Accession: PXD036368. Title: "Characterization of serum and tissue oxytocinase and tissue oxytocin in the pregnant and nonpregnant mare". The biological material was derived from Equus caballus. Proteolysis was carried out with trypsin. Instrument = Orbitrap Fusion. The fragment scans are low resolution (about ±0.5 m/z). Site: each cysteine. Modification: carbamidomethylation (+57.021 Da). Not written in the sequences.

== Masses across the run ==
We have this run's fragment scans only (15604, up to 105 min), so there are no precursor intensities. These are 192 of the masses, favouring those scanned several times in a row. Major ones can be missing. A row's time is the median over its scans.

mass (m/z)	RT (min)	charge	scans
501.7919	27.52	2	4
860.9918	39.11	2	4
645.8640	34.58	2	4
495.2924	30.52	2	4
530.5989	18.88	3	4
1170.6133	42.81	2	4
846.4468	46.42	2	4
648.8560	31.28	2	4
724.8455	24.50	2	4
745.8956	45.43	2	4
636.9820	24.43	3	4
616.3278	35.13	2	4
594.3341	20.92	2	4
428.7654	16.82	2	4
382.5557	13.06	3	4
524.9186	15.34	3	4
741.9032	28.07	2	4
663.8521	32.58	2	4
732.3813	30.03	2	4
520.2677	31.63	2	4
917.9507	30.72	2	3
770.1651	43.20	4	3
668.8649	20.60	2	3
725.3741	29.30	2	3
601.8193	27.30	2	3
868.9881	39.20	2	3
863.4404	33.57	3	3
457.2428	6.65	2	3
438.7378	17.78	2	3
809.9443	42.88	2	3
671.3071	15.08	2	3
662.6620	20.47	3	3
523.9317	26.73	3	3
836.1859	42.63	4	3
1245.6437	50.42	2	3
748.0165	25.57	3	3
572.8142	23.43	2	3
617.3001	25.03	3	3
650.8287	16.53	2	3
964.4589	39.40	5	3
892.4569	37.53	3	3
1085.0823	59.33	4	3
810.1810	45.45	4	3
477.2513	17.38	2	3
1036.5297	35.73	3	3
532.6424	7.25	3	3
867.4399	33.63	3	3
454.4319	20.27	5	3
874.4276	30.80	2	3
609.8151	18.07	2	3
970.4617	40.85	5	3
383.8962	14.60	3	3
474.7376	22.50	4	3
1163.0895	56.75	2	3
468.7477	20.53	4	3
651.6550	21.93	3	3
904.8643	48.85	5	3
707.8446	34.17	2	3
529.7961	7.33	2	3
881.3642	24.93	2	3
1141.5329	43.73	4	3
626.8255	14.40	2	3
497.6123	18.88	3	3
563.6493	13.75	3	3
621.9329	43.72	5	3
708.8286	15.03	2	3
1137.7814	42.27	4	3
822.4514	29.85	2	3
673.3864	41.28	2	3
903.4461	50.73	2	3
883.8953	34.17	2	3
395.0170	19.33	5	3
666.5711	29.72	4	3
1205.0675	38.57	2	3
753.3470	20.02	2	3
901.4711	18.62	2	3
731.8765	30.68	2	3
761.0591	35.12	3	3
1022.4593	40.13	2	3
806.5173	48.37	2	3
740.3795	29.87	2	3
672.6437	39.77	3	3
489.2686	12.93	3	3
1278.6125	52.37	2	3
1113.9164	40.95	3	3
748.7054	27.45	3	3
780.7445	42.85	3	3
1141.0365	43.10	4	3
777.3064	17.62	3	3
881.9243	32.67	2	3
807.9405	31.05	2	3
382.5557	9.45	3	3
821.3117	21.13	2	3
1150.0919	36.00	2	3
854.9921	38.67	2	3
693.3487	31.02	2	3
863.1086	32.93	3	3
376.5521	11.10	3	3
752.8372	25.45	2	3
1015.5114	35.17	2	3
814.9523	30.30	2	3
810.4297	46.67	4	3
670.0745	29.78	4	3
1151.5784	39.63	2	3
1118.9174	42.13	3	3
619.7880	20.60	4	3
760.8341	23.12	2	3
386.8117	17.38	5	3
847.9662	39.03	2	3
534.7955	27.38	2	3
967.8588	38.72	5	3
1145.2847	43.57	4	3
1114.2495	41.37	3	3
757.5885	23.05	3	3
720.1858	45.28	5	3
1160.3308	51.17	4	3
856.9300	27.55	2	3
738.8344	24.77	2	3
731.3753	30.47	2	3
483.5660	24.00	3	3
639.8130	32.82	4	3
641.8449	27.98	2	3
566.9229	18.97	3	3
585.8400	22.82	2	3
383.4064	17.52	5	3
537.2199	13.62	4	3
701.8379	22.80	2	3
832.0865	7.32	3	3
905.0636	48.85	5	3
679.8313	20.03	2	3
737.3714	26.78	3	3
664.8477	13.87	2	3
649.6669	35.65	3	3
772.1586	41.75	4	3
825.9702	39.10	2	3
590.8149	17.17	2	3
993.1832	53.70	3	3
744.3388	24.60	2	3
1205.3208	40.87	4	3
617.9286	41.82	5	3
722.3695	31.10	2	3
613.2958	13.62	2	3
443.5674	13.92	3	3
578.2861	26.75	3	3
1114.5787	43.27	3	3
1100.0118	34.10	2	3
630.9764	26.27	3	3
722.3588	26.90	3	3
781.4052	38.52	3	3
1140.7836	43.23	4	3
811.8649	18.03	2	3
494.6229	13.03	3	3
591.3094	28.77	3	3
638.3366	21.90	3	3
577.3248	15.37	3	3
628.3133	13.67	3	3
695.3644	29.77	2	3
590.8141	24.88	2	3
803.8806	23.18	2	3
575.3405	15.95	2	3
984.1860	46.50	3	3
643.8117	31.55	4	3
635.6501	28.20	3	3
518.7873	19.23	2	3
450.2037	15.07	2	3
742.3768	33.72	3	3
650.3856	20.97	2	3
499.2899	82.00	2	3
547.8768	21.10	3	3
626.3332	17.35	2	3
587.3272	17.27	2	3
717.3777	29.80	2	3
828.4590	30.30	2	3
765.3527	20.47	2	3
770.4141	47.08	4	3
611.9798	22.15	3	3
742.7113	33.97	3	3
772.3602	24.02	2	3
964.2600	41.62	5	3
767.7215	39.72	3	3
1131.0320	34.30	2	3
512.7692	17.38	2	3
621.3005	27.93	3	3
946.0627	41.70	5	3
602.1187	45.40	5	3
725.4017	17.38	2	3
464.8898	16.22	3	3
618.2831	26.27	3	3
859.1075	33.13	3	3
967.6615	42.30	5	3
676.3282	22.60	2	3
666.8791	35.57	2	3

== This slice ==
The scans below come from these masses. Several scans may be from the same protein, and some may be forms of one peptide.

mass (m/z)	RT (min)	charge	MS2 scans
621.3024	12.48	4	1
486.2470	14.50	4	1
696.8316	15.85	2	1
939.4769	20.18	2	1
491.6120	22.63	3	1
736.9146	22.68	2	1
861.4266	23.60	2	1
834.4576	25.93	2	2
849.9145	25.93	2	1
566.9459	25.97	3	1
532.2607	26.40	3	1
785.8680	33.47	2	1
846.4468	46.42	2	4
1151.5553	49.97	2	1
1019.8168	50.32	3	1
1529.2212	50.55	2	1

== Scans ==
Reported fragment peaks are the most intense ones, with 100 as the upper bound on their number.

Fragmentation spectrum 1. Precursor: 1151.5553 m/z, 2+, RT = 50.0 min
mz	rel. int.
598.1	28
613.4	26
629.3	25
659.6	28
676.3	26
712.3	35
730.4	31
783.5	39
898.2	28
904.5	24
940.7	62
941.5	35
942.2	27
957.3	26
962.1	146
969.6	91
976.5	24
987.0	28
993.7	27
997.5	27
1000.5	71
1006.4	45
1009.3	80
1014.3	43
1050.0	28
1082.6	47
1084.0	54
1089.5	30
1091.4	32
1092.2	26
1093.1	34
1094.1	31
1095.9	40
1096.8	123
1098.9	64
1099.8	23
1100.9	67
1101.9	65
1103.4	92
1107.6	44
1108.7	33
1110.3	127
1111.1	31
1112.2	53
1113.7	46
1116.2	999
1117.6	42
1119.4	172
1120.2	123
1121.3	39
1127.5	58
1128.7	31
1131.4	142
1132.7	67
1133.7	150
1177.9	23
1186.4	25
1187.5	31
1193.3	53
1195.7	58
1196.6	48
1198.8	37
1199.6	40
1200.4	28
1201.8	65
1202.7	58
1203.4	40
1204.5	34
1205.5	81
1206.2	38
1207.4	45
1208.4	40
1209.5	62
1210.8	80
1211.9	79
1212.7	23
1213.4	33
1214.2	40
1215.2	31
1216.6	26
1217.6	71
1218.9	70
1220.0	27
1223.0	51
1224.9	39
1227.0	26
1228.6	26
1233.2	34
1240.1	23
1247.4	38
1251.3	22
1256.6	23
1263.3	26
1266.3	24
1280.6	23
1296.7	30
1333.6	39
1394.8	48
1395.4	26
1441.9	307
Explained peaks:
* 783.5 = y7
* 969.6 = y9 +SV
* 1082.6 = y10 +I
* 1195.7 = y11 +L
* 1296.7 = y12 +T
* 730.4 = b7
* 1006.4 = b9 +M[Oxidation]E
* 1107.6 = b10 +T
* 1333.6 = b12 +LI
* 712.3 = b7-H2O
* 1089.5 = b10-H2O
* 1108.7 = b10 M+1
* 1196.6 = y11 M+1
Shortlist:
1. [Acetyl]-GSELETAM[Oxidation]ETLISVFHAHSGK: 0.90

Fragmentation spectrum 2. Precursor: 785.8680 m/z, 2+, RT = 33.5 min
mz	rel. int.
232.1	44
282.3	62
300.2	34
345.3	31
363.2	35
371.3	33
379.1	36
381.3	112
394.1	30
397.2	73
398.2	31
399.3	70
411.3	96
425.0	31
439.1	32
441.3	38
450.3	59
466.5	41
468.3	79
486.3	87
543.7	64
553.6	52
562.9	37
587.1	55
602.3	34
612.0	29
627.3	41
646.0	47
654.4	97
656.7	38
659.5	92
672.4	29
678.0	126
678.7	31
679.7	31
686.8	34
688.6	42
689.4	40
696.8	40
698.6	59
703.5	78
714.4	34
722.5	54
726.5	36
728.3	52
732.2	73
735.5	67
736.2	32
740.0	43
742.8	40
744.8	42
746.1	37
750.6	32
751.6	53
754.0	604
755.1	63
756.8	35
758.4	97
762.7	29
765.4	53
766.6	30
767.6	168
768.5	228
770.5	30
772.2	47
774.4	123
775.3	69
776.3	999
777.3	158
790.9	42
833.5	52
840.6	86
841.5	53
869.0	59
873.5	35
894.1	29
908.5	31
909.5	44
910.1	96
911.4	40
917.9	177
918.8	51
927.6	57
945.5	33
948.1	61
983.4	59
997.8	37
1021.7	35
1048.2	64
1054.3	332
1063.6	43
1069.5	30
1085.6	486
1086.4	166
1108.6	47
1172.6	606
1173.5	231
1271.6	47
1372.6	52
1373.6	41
Explained peaks:
* 441.3 = y3 +M[Oxidation]FK
* 627.3 = y4 +W
* 774.4 = y5 +M[Oxidation]
* 873.5 = y6 +V
* 1085.6 = y8 +PD
* 1172.6 = y9 +S
* 1271.6 = y10 +V
* 1372.6 = y11 +T
* 300.2 = b3 +TPT
* 399.3 = b4 +V
* 486.3 = b5 +S
* 678.0 = y11-H2O 2+
* 282.3 = b3-H2O
* 381.3 = b4-H2O
* 468.3 = b5-H2O
* 371.3 = a4
* 775.3 = y5 M+1
* 1086.4 = y8 M+1
* 1173.5 = y9 M+1
* 1373.6 = y11 M+1
Shortlist:
1. TPTVSPDVM[Oxidation]WM[Oxidation]FK: 0.99

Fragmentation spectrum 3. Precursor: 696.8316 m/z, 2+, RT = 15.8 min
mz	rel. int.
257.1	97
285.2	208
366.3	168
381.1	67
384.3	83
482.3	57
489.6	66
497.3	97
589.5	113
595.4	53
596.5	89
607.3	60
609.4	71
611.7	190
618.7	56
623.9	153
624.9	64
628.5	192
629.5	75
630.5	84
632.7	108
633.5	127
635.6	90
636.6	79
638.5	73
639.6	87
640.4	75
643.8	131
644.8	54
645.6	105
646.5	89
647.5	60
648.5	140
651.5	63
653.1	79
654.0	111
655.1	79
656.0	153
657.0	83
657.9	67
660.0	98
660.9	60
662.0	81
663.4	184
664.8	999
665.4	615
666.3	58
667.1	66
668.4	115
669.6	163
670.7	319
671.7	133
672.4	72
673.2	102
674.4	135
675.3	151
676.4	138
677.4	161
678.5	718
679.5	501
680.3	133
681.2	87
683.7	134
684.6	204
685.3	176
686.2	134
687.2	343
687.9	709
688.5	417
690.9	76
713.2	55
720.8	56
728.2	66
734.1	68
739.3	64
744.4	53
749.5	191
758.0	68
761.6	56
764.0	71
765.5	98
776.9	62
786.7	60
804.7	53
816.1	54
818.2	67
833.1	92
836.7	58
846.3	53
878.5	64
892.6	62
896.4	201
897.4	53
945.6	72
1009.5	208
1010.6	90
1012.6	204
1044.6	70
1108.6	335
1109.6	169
Explained peaks:
* 381.1 = y3 +SM[Oxidation]K
* 749.5 = y6 +CAH
* 896.4 = y7 +F
* 1009.5 = y8 +I
* 1108.6 = y9 +V
* 628.5 = y10 2+ +F
* 285.2 = b2 +HF
* 384.3 = b3 +V
* 497.3 = b4 +I
* 1012.6 = b8
* 878.5 = y7-H2O
* 366.3 = b3-H2O
* 257.1 = a2
* 687.9 = precursor-H2O 2+
* 897.4 = y7 M+1
* 1010.6 = y8 M+1
* 1109.6 = y9 M+1
Shortlist:
1. HFVIFCAHSM[Oxidation]K: 0.99

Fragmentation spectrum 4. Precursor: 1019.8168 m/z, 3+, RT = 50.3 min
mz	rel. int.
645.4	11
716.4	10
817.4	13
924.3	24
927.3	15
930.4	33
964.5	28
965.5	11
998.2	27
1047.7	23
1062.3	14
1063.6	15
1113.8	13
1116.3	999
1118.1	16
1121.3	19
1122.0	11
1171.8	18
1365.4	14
Explained peaks:
* 645.4 = y6
* 716.4 = y7 +A
* 817.4 = y8 +T
* 964.5 = y9 +F
* 998.2 = b17 2+
* 1047.7 = b18 2+ +V
* 965.5 = y9 M+1
Shortlist:
1. SYWQSLGISPFHEYAEVVFTANDSGPR: 0.90

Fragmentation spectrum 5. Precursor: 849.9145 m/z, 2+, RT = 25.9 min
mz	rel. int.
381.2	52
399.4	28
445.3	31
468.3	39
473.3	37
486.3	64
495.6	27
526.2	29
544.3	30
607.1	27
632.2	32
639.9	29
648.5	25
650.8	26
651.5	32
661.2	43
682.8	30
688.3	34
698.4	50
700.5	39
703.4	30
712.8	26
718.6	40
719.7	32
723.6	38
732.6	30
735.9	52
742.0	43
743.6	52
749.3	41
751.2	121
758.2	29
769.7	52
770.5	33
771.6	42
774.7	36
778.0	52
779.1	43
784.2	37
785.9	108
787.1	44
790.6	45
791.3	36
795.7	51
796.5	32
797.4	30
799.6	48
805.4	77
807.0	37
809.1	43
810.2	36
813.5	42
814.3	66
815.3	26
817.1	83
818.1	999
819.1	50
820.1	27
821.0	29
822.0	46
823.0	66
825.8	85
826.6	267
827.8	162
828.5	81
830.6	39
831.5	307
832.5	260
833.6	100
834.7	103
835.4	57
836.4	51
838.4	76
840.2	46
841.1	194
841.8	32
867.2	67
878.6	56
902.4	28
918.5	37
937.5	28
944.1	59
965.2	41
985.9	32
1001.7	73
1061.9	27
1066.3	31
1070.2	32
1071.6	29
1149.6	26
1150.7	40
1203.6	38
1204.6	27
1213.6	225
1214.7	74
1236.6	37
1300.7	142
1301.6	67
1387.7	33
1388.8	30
Against scan 2, the neutral mass is about 128.09 Da heavier. The peaks in common include that scan's b5. Shifted by that mass: that scan's y5 to 902.4 (y6 here), y8 to 1213.6 (y9 here), y9 to 1300.7 (y10 here).
Explained peaks:
* 902.4 = y6
* 1213.6 = y9 +PDV
* 1300.7 = y10 +S
* 751.2 = y12 2+ +TV
* 486.3 = b5
* 698.4 = b7 +PD
* 381.2 = b4-H2O
* 468.3 = b5-H2O
* 841.1 = precursor-H2O 2+
* 1214.7 = y9 M+1
* 1301.6 = y10 M+1
Shortlist:
1. TPTVSPDVM[Oxidation]WM[Oxidation]FKK: 0.98

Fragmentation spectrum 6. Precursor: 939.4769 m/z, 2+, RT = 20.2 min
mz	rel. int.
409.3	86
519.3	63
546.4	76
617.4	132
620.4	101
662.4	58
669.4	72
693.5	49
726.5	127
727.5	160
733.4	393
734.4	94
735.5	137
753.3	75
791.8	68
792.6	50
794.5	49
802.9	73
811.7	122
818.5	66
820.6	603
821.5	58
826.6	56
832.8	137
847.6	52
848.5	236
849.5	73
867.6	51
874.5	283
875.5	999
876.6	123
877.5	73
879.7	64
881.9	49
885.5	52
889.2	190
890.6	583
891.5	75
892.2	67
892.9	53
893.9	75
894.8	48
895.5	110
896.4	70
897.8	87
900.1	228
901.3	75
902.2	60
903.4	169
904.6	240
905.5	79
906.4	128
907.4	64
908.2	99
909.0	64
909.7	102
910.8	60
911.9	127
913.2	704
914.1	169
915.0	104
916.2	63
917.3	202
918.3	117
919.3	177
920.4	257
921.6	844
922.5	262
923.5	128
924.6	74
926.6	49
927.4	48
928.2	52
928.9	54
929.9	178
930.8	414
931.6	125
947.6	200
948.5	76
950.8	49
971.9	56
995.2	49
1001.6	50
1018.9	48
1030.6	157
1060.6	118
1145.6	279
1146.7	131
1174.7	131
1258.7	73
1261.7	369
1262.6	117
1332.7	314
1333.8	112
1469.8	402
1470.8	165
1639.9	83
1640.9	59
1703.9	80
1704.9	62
Explained peaks:
* 519.3 = y4
* 620.4 = y5 +T
* 733.4 = y6 +L
* 848.5 = y7 +D
* 947.6 = y8 +V
* 1060.6 = y9 +I
* 1174.7 = y10 +N
* 1261.7 = y11 +S
* 1332.7 = y12 +A
* 1469.8 = y13 +H
* 1639.9 = y15 +GI
* 820.6 = y15 2+
* 889.2 = y16 2+ +H
* 409.3 = b4
* 546.4 = b5 +H
* 617.4 = b6 +A
* 818.5 = b8 +SN
* 1030.6 = b10 +IV
* 1145.6 = b11 +D
* 1258.7 = b12 +L
* 1703.9 = b16
* 726.5 = y13-H2O 2+
* 735.5 = y13 2+ or b14-H2O 2+
* 930.8 = precursor-H2O 2+
* 734.4 = y6 M+1
* 849.5 = y7 M+1
* 948.5 = y8 M+1
* 1146.7 = b11 M+1
* 1262.6 = y11 M+1
* 1333.8 = y12 M+1
* 1640.9 = y15 M+1
* 1704.9 = b16 M+1
Shortlist:
1. THGIHASNIVDLTQTDR: 0.99

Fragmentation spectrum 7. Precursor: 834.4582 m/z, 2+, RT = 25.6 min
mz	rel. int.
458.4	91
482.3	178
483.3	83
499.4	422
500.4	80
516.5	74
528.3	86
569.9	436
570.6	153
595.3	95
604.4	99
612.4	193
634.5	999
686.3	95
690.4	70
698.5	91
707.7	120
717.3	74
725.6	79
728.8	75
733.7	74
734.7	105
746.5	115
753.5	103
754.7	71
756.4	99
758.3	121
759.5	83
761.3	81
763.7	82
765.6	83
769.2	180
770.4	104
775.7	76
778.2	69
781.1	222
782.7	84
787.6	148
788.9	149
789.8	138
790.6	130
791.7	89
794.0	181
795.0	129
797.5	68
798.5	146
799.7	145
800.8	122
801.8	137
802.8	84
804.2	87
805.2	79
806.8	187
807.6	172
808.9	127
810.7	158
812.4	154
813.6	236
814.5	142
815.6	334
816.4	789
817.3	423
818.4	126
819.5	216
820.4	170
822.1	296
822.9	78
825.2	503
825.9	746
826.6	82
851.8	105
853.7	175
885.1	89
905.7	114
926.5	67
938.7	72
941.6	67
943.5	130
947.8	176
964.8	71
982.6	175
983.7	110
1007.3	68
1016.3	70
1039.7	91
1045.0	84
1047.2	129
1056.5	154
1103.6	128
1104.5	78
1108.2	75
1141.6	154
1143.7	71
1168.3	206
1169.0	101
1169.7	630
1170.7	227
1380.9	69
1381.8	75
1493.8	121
Explained peaks:
* 499.4 = y4
* 612.4 = y5 +L
* 725.6 = y6 +L
* 853.7 = y7 +Q
* 982.6 = y8 +E
* 569.9 = y9 2+ +R
* 634.5 = y10 2+ +E
* 734.7 = y12 2+ +AE
* 778.2 = y13 2+ +S
* 686.3 = b6
* 815.6 = b7 +E
* 943.5 = b8 +Q
* 1056.5 = b9 +L
* 1169.7 = b10 +L
* 1380.9 = b12 +PN
* 1493.8 = b13 +L
* 482.3 = y4-NH3
* 797.5 = b7-H2O
* 798.5 = b7-NH3
* 926.5 = b8-NH3
* 825.9 = precursor-H2O 2+
* 500.4 = y4 M+1
* 983.7 = y8 M+1
* 1170.7 = b10 M+1
* 1381.8 = b12 M+1
Shortlist:
1. LSAEEREQLLPNLR: 0.99

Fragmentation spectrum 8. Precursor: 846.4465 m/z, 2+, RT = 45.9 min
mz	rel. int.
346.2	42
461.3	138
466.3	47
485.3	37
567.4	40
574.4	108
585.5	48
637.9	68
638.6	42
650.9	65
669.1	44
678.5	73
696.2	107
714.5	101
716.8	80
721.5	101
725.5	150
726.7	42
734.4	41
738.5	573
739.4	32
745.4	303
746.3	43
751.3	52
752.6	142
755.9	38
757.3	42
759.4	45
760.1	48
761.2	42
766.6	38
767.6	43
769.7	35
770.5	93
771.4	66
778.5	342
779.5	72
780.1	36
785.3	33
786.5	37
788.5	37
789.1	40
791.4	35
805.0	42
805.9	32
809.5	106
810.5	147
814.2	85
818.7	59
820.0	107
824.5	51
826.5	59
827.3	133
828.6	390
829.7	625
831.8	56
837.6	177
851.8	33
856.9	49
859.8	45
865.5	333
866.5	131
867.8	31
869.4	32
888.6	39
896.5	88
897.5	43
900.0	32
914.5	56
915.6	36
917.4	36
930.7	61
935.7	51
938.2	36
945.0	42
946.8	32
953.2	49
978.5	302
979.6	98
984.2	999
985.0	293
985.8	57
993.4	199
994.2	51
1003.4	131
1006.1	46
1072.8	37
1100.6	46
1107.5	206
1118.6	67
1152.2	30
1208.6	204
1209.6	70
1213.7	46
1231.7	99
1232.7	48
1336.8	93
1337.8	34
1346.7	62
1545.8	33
Explained peaks:
* 346.2 = y3 +AQK
* 461.3 = y4 +D
* 574.4 = y5 +L
* 721.5 = y6 +F
* 778.5 = y7 +G
* 865.5 = y8 +S
* 978.5 = y9 +L
* 1107.5 = y10 +E
* 1208.6 = y11 +T
* 1336.8 = y12 +Q
* 725.5 = y13 2+ +L
* 585.5 = b5
* 714.5 = b6 +E
* 827.3 = b7 +L
* 914.5 = b8 +S
* 1118.6 = b10 +GF
* 1231.7 = b11 +L
* 1346.7 = b12 +D
* 466.3 = b4-H2O
* 567.4 = b5-H2O
* 809.5 = b7-H2O
* 810.5 = b7-NH3
* 896.5 = b8-H2O
* 1100.6 = b10-H2O
* 1213.7 = b11-H2O
* 837.6 = precursor-H2O 2+
* 779.5 = y7 M+1
* 866.5 = y8 M+1
* 915.6 = b8 M+1
* 979.6 = y9 M+1
* 1209.6 = y11 M+1
* 1232.7 = b11 M+1
* 1337.8 = y12 M+1
Shortlist:
1. ELLQTELSGFLDAQK: 0.99

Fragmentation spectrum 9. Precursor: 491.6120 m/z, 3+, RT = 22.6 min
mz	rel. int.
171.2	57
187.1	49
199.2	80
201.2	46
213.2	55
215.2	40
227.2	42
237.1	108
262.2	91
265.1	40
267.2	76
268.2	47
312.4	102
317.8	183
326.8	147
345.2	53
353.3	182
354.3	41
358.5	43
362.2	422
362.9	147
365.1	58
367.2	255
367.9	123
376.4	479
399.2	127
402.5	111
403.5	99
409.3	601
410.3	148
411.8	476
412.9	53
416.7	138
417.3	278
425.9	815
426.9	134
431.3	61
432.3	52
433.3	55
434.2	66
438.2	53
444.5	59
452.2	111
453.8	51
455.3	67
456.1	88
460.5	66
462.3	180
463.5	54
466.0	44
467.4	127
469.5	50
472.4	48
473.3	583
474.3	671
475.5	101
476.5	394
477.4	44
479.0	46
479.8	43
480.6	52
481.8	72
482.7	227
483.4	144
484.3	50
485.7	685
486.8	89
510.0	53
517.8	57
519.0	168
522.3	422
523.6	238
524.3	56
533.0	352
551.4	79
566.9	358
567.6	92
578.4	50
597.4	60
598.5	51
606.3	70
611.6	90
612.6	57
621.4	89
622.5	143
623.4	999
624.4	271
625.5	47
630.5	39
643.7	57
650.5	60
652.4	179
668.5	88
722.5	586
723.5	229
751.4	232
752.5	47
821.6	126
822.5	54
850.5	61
Explained peaks:
* 262.2 = y2 +SR
* 409.3 = y3 +F
* 522.3 = y4 +L
* 623.4 = y5 +T
* 722.5 = y6 +V
* 362.2 = y6 2+
* 821.6 = y7 +V
* 668.5 = y12 2+
* 452.2 = b4
* 652.4 = b6 +TV
* 326.8 = b6 2+
* 751.4 = b7 +V
* 376.4 = b7 2+
* 850.5 = b8 +V
* 425.9 = b8 2+
* 476.5 = b9 2+ +T
* 533.0 = b10 2+ +L
* 402.5 = y7-H2O 2+
* 467.4 = b9-H2O 2+
* 485.7 = precursor-H2O 3+
* 410.3 = y3 M+1
* 624.4 = y5 M+1
* 723.5 = y6 M+1
* 752.5 = b7 M+1
* 822.5 = y7 M+1
Shortlist:
1. HGKETVVVTLFSR: 0.99

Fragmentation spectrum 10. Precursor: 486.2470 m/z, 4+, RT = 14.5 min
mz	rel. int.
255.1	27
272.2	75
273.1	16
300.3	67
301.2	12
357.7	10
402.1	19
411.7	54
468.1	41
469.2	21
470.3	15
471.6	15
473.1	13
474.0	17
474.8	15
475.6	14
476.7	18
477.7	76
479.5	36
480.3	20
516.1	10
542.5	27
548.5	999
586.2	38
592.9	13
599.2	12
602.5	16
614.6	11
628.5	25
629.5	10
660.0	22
Explained peaks:
* 660.0 = y12 2+
* 300.3 = b2 +WL
* 272.2 = a2
* 548.5 = y15 3+ or b10-H2O 2+
Shortlist:
1. WLPVQDSGTEDKKPGER: 0.90

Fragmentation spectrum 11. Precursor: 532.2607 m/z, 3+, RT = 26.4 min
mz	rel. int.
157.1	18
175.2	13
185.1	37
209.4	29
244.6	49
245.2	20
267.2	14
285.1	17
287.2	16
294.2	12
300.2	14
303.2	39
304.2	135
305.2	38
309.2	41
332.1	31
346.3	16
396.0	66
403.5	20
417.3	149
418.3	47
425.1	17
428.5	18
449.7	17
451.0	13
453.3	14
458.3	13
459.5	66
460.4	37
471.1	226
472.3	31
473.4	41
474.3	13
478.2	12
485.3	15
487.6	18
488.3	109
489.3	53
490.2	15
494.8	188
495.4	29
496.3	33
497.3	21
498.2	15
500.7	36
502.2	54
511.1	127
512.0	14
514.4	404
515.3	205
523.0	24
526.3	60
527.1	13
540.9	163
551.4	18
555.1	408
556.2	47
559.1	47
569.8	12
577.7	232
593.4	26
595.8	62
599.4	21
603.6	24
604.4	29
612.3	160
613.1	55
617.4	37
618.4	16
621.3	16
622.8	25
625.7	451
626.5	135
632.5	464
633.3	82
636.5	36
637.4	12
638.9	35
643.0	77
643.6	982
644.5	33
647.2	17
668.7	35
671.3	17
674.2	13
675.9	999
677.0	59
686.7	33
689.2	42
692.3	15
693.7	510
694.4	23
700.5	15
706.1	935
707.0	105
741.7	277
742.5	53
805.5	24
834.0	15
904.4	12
Explained peaks:
* 303.2 = y2 +RK
* 604.4 = y4 +WD
* 632.5 = y10 2+
* 706.1 = y11 2+ +M[Oxidation]
* 471.1 = y11 3+
* 741.7 = y12 2+ +A
* 494.8 = y12 3+
* 185.1 = b2 +LA
* 332.1 = b3 +M[Oxidation]
* 593.4 = b5 +FN
* 805.5 = b7 +PD
* 304.2 = a3
Shortlist:
1. LAM[Oxidation]FNPDVSWDRK: 0.99

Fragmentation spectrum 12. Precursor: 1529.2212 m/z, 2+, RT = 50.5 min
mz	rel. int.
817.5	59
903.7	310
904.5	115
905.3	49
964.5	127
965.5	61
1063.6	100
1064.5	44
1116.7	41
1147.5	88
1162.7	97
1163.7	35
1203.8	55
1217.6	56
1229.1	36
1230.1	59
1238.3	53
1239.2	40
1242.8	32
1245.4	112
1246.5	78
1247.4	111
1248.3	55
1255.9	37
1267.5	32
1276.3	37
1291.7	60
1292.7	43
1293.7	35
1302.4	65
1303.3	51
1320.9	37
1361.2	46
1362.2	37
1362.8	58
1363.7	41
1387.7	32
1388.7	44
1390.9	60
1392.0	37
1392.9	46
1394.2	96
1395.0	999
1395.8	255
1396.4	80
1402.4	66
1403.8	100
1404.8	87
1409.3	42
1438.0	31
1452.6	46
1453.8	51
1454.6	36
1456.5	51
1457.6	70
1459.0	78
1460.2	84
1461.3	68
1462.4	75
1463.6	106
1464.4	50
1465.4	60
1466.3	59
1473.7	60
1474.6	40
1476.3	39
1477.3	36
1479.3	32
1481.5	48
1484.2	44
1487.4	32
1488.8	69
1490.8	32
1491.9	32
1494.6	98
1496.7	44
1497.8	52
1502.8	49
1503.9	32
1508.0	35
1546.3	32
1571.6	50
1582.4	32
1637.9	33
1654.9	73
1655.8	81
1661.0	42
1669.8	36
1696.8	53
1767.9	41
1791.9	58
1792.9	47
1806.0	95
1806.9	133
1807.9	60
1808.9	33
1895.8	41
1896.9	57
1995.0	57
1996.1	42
Explained peaks:
* 817.5 = y8
* 964.5 = y9 +F
* 1063.6 = y10 +V
* 1162.7 = y11 +V
* 1291.7 = y12 +E
* 1362.8 = y13 +A
* 1654.9 = y15 +EY
* 1791.9 = y16 +H
* 1147.5 = y21 2+
* 1247.4 = y23 2+ +SL
* 1403.8 = b12
* 1995.0 = b17
* 1637.9 = y15-NH3
* 965.5 = y9 M+1
* 1064.5 = y10 M+1
* 1163.7 = y11 M+1
* 1292.7 = y12 M+1
* 1363.7 = y13 M+1
* 1404.8 = b12 M+1
* 1655.8 = y15 M+1
* 1792.9 = y16 M+1
* 1996.1 = b17 M+1
Shortlist:
1. SYWQSLGISPFHEYAEVVFTANDSGPR: 0.90

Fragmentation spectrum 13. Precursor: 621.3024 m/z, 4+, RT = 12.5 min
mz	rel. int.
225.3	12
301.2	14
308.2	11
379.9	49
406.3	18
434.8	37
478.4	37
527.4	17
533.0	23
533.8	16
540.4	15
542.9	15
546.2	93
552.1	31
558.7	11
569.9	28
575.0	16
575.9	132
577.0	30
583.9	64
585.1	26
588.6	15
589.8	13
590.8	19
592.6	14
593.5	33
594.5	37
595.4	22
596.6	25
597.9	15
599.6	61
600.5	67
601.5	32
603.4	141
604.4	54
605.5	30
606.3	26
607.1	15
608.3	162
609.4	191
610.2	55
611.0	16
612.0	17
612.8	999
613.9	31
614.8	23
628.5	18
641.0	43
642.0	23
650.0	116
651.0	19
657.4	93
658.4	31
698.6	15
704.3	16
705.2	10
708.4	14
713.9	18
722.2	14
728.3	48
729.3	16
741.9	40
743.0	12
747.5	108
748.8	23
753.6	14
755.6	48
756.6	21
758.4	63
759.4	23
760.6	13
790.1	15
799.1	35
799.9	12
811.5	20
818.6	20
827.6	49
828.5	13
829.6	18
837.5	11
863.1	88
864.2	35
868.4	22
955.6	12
Explained peaks:
* 600.5 = y6
* 657.4 = y7 +G
* 758.4 = y8 +T
* 650.0 = b12 2+
* 755.6 = b14 2+ +PN
* 827.6 = b16 2+ +SG
* 863.1 = b17 2+ +A
* 575.9 = b17 3+
* 609.4 = b18 3+ +T
* 546.2 = b16-H2O 3+
* 601.5 = y6 M+1
* 658.4 = y7 M+1
* 759.4 = y8 M+1
Shortlist:
1. SHTSEGTRLDITPNSGATGNNAGPK: 0.99

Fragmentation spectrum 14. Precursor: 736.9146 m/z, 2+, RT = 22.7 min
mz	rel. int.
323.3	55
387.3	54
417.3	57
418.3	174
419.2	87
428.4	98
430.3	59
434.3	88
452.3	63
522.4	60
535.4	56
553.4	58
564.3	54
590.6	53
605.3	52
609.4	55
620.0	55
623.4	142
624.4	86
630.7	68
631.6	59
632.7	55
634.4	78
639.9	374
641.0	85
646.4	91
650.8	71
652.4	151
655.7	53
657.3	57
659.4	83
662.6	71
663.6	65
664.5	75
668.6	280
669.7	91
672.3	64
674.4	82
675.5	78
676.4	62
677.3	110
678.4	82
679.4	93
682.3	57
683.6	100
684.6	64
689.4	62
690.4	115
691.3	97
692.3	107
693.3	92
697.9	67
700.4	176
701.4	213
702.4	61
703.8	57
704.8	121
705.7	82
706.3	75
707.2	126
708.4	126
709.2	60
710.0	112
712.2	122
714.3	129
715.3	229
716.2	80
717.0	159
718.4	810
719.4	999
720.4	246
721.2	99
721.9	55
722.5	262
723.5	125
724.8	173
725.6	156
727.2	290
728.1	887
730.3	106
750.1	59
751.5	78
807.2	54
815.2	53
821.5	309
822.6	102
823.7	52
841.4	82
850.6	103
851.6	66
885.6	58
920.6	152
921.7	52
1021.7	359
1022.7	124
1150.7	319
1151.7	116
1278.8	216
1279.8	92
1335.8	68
The same neutral mass as scan 9, at another charge and at about the same time. Recurring here: that scan's b6, b7, b8, y4, y5, y6, y7 and y12 2+.
Explained peaks:
* 522.4 = y4
* 623.4 = y5 +T
* 722.5 = y6 +V
* 821.5 = y7 +V
* 920.6 = y8 +V
* 1021.7 = y9 +T
* 1150.7 = y10 +E
* 1278.8 = y11 +K
* 639.9 = y11 2+
* 1335.8 = y12 +G
* 668.6 = y12 2+
* 323.3 = b3 +HGK
* 452.3 = b4 +E
* 553.4 = b5 +T
* 652.4 = b6 +V
* 751.5 = b7 +V
* 850.6 = b8 +V
* 434.3 = b4-H2O
* 535.4 = b5-H2O
* 634.4 = b6-H2O
* 728.1 = precursor-H2O 2+
* 723.5 = y6 M+1
* 822.6 = y7 M+1
* 851.6 = b8 M+1
* 921.7 = y8 M+1
* 1022.7 = y9 M+1
* 1151.7 = y10 M+1
* 1279.8 = y11 M+1
Shortlist:
1. HGKETVVVTLFSR: 0.99

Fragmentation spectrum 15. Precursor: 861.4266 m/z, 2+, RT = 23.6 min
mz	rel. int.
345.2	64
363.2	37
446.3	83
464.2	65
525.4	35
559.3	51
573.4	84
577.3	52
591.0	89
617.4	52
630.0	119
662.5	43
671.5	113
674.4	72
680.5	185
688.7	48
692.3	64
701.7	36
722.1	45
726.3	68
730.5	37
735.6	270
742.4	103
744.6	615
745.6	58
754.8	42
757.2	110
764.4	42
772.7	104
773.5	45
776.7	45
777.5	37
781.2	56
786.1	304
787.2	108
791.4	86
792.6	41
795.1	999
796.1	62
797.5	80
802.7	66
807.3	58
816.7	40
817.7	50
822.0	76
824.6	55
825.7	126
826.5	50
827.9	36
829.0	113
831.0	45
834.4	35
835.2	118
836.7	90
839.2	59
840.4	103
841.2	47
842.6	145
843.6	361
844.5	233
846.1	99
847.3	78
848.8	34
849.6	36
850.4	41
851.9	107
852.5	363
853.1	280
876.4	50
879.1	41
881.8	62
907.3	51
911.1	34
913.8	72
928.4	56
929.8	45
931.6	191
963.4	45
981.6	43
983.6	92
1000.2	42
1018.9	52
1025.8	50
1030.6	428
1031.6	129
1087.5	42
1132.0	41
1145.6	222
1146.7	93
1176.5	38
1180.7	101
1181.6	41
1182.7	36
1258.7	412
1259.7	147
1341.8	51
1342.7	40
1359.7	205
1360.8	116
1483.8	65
Compared with scan 6, this peptide measures about 156.10 Da lighter. The peaks in common include that scan's b6, b10, b11 and b12. Shifted by that mass: scan 6's y4 to 363.2 (y3 here), y5 to 464.2 (y4 here), y6 to 577.3 (y5 here), y7 to 692.3 (y6 here), y8 to 791.4 (y7 here).
Explained peaks:
* 363.2 = y3 +QTD
* 464.2 = y4 +T
* 577.3 = y5 +L
* 692.3 = y6 +D
* 791.4 = y7 +V
* 1176.5 = y11
* 1483.8 = y14 +GIH
* 742.4 = y14 2+
* 617.4 = b6
* 931.6 = b9 +SNI
* 1030.6 = b10 +V
* 1145.6 = b11 +D
* 573.4 = b11 2+
* 1258.7 = b12 +L
* 630.0 = b12 2+
* 1359.7 = b13 +T
* 680.5 = b13 2+
* 744.6 = b14 2+ +Q
* 795.1 = b15 2+ +T
* 345.2 = y3-H2O
* 446.3 = y4-H2O
* 559.3 = y5-H2O
* 674.4 = y6-H2O
* 1341.8 = b13-H2O
* 786.1 = b15-H2O 2+
* 852.5 = precursor-H2O 2+
* 1031.6 = b10 M+1
* 1146.7 = b11 M+1
* 1259.7 = b12 M+1
* 1360.8 = b13 M+1
Shortlist:
1. THGIHASNIVDLTQTD: 0.99

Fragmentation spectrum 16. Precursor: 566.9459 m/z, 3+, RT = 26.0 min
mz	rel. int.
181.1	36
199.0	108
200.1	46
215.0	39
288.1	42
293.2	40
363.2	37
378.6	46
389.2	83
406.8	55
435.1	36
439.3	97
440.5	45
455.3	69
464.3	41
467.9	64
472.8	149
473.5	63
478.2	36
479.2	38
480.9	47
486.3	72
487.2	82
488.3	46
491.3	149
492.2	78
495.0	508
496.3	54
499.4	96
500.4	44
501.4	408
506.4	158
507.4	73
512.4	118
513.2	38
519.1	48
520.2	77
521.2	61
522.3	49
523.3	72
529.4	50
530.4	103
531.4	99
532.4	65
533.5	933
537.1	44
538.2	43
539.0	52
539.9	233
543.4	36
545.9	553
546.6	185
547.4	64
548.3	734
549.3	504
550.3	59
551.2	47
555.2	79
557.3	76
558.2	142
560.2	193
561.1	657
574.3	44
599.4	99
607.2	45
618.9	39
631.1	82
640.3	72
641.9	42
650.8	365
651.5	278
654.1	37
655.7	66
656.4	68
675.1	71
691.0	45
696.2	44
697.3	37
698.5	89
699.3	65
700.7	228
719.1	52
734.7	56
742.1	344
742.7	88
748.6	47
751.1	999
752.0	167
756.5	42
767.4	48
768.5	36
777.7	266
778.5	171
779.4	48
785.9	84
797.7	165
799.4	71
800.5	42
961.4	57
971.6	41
The same neutral mass as scan 5, in a different charge state and at about the same time. Recurring here: scan 5's b5, b7 and y12 2+.
Explained peaks:
* 501.4 = y7 2+
* 650.8 = y10 2+ +SPD
* 700.7 = y11 2+ +V
* 751.1 = y12 2+ +T
* 533.5 = y13 3+ +P
* 199.0 = b2 +TP
* 486.3 = b5 +TVS
* 698.5 = b7 +PD
* 472.8 = b9 2+ +VM[Oxidation]
* 561.1 = precursor-H2O 3+
Shortlist:
1. TPTVSPDVM[Oxidation]WM[Oxidation]FKK: 0.99

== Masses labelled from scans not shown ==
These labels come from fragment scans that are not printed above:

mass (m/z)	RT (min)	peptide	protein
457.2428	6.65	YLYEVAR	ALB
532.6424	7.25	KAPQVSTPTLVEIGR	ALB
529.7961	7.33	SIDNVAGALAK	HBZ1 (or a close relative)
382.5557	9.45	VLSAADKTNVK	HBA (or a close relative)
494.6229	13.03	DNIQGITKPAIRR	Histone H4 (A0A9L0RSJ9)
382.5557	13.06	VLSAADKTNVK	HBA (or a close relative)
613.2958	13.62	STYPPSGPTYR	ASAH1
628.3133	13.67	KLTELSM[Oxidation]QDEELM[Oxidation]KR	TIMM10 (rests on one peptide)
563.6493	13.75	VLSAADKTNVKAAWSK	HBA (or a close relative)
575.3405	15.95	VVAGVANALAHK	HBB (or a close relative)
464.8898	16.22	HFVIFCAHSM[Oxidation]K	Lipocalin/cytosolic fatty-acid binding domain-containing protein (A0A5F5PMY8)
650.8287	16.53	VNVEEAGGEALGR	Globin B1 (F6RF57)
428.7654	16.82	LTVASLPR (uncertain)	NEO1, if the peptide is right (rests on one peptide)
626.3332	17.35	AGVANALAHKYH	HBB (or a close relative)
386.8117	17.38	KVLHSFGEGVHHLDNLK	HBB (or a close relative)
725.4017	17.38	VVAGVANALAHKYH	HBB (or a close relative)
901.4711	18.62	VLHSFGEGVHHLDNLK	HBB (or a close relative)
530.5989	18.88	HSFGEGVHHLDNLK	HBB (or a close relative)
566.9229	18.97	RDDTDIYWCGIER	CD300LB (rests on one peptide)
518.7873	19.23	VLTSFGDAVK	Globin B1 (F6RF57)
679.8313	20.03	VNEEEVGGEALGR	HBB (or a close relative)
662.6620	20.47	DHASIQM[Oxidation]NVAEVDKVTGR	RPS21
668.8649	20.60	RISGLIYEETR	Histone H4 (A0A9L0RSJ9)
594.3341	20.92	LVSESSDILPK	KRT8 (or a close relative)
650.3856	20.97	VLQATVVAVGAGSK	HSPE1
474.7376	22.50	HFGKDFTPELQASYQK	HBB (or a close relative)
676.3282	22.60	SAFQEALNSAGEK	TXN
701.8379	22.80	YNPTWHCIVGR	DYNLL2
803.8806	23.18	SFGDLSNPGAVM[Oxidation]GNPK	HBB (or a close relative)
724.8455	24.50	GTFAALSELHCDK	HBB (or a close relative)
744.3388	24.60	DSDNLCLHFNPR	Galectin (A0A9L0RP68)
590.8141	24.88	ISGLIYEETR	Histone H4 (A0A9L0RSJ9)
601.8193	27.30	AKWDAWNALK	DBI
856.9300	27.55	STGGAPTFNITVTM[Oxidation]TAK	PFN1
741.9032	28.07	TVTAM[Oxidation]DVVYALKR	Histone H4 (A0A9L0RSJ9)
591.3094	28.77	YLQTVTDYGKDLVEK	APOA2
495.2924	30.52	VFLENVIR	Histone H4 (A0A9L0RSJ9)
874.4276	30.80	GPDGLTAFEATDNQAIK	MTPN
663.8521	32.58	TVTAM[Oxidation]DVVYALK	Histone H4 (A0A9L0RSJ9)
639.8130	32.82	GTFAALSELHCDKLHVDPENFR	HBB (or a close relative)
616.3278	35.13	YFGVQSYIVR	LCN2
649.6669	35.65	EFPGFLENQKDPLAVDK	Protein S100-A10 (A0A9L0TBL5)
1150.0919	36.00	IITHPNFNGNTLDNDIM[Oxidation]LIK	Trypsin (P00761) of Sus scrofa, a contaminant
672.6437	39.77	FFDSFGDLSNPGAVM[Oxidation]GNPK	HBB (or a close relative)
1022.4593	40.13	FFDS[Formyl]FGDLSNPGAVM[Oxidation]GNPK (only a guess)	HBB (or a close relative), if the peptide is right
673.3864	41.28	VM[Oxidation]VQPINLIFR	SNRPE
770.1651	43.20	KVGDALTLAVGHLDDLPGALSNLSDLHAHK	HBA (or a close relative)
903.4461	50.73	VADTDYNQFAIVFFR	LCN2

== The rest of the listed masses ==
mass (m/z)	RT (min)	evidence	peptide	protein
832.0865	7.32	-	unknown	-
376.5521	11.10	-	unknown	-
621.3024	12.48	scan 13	SHTSEGTRLDITPNSGATGNNAGPK	NDRG1
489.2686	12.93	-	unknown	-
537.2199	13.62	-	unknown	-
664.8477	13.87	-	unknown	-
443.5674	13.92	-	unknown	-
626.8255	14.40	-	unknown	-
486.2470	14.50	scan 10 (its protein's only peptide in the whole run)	WLPVQDSGTEDKKPGER	Signal peptidase complex subunit 1 (A0A9L0R1I5) (rests on one peptide)
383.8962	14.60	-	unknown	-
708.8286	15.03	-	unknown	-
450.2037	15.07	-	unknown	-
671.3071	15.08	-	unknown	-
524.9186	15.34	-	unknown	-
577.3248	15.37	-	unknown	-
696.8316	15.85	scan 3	HFVIFCAHSM[Oxidation]K	Lipocalin/cytosolic fatty-acid binding domain-containing protein (A0A5F5PMY8)
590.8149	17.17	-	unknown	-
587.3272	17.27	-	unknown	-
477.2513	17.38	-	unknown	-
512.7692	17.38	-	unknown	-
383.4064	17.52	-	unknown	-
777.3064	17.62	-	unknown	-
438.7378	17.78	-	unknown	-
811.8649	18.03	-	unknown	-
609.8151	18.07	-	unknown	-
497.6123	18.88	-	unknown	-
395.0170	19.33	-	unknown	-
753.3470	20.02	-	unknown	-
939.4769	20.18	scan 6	THGIHASNIVDLTQTDR	Lipocalin/cytosolic fatty-acid binding domain-containing protein (A0A5F5PMY8)
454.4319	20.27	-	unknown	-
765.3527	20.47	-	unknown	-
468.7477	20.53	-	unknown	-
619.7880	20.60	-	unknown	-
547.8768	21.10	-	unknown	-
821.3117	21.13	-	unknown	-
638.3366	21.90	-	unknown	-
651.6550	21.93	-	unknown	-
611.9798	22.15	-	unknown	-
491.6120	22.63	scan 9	HGKETVVVTLFSR	Lipocalin/cytosolic fatty-acid binding domain-containing protein (A0A5F5PMY8)
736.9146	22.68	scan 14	HGKETVVVTLFSR	Lipocalin/cytosolic fatty-acid binding domain-containing protein (A0A5F5PMY8)
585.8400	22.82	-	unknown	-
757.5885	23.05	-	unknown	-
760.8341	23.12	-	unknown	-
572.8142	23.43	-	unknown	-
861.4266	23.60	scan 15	THGIHASNIVDLTQTD	Lipocalin/cytosolic fatty-acid binding domain-containing protein (A0A5F5PMY8)
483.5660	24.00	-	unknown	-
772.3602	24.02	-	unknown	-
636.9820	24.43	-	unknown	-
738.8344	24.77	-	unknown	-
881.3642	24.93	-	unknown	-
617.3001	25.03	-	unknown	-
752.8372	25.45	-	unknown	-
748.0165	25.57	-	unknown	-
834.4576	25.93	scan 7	LSAEEREQLLPNLR	PCBD1
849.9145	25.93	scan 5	TPTVSPDVM[Oxidation]WM[Oxidation]FKK	Lipocalin/cytosolic fatty-acid binding domain-containing protein (A0A5F5PMY8)
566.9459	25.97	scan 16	TPTVSPDVM[Oxidation]WM[Oxidation]FKK	Lipocalin/cytosolic fatty-acid binding domain-containing protein (A0A5F5PMY8)
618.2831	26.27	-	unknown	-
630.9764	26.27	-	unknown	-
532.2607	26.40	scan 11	LAM[Oxidation]FNPDVSWDRK	NDUFA4
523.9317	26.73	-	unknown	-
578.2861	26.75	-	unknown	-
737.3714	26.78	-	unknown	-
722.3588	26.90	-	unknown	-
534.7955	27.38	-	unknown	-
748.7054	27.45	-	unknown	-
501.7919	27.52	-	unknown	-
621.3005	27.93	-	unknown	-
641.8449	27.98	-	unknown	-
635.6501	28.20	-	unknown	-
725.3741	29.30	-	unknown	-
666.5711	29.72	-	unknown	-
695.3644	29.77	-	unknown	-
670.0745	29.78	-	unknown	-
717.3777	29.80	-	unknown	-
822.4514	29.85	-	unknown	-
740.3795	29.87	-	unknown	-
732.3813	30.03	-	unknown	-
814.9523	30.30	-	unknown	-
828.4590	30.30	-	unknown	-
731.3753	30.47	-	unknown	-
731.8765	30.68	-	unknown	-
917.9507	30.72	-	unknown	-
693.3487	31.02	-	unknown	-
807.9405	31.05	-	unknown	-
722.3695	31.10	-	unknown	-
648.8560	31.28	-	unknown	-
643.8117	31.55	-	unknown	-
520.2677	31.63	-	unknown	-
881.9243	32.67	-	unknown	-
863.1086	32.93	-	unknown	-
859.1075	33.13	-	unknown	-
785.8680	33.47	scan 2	TPTVSPDVM[Oxidation]WM[Oxidation]FK	Lipocalin/cytosolic fatty-acid binding domain-containing protein (A0A5F5PMY8)
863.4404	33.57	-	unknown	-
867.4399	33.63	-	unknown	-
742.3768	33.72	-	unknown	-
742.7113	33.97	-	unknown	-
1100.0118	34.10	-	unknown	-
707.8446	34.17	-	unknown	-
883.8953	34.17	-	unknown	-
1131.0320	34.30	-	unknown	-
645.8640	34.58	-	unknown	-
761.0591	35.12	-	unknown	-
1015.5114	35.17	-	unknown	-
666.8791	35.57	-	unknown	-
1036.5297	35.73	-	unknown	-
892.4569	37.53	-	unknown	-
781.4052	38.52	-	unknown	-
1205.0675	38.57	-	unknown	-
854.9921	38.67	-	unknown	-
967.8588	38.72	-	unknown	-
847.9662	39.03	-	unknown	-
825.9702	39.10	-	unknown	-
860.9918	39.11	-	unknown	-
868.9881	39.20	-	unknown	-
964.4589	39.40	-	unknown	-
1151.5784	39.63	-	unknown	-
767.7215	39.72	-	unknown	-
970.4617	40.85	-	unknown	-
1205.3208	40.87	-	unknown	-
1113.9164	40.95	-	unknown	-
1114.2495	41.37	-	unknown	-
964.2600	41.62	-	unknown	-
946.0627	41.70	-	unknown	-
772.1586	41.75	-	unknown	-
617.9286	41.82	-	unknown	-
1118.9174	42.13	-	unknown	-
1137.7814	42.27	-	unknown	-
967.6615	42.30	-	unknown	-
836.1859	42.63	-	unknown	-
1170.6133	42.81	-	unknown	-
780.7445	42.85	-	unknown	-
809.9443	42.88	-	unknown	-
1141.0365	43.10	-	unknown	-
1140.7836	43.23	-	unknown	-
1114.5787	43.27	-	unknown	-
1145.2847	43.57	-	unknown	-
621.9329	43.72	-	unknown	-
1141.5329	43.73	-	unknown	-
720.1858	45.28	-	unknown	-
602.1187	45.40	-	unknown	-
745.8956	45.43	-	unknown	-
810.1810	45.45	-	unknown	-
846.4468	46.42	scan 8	ELLQTELSGFLDAQK	S100A1
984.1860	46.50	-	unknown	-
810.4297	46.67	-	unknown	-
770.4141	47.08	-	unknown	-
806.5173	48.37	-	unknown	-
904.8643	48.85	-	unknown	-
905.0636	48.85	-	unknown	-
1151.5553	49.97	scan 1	[Acetyl]-GSELETAM[Oxidation]ETLISVFHAHSGK	S100A1
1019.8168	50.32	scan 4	SYWQSLGISPFHEYAEVVFTANDSGPR	TTR
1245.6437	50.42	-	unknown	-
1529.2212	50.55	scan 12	SYWQSLGISPFHEYAEVVFTANDSGPR	TTR
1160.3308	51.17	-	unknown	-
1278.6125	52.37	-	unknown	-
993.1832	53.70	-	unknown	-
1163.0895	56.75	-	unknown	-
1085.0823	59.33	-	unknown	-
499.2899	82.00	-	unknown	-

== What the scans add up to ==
- Scans 1 and 8: 2 peptides of Protein S100-A1 (S100A1, F6UNB9). These scans cover residues 146-166 and 180-194 of its 238 residues.
- Scans 2, 3, 5, 6, 9, 14, 15 and 16: 6 peptides of Lipocalin/cytosolic fatty-acid binding domain-containing protein (A0A5F5PMY8). These scans cover residues 150-187 and 191-207 of its 213 residues.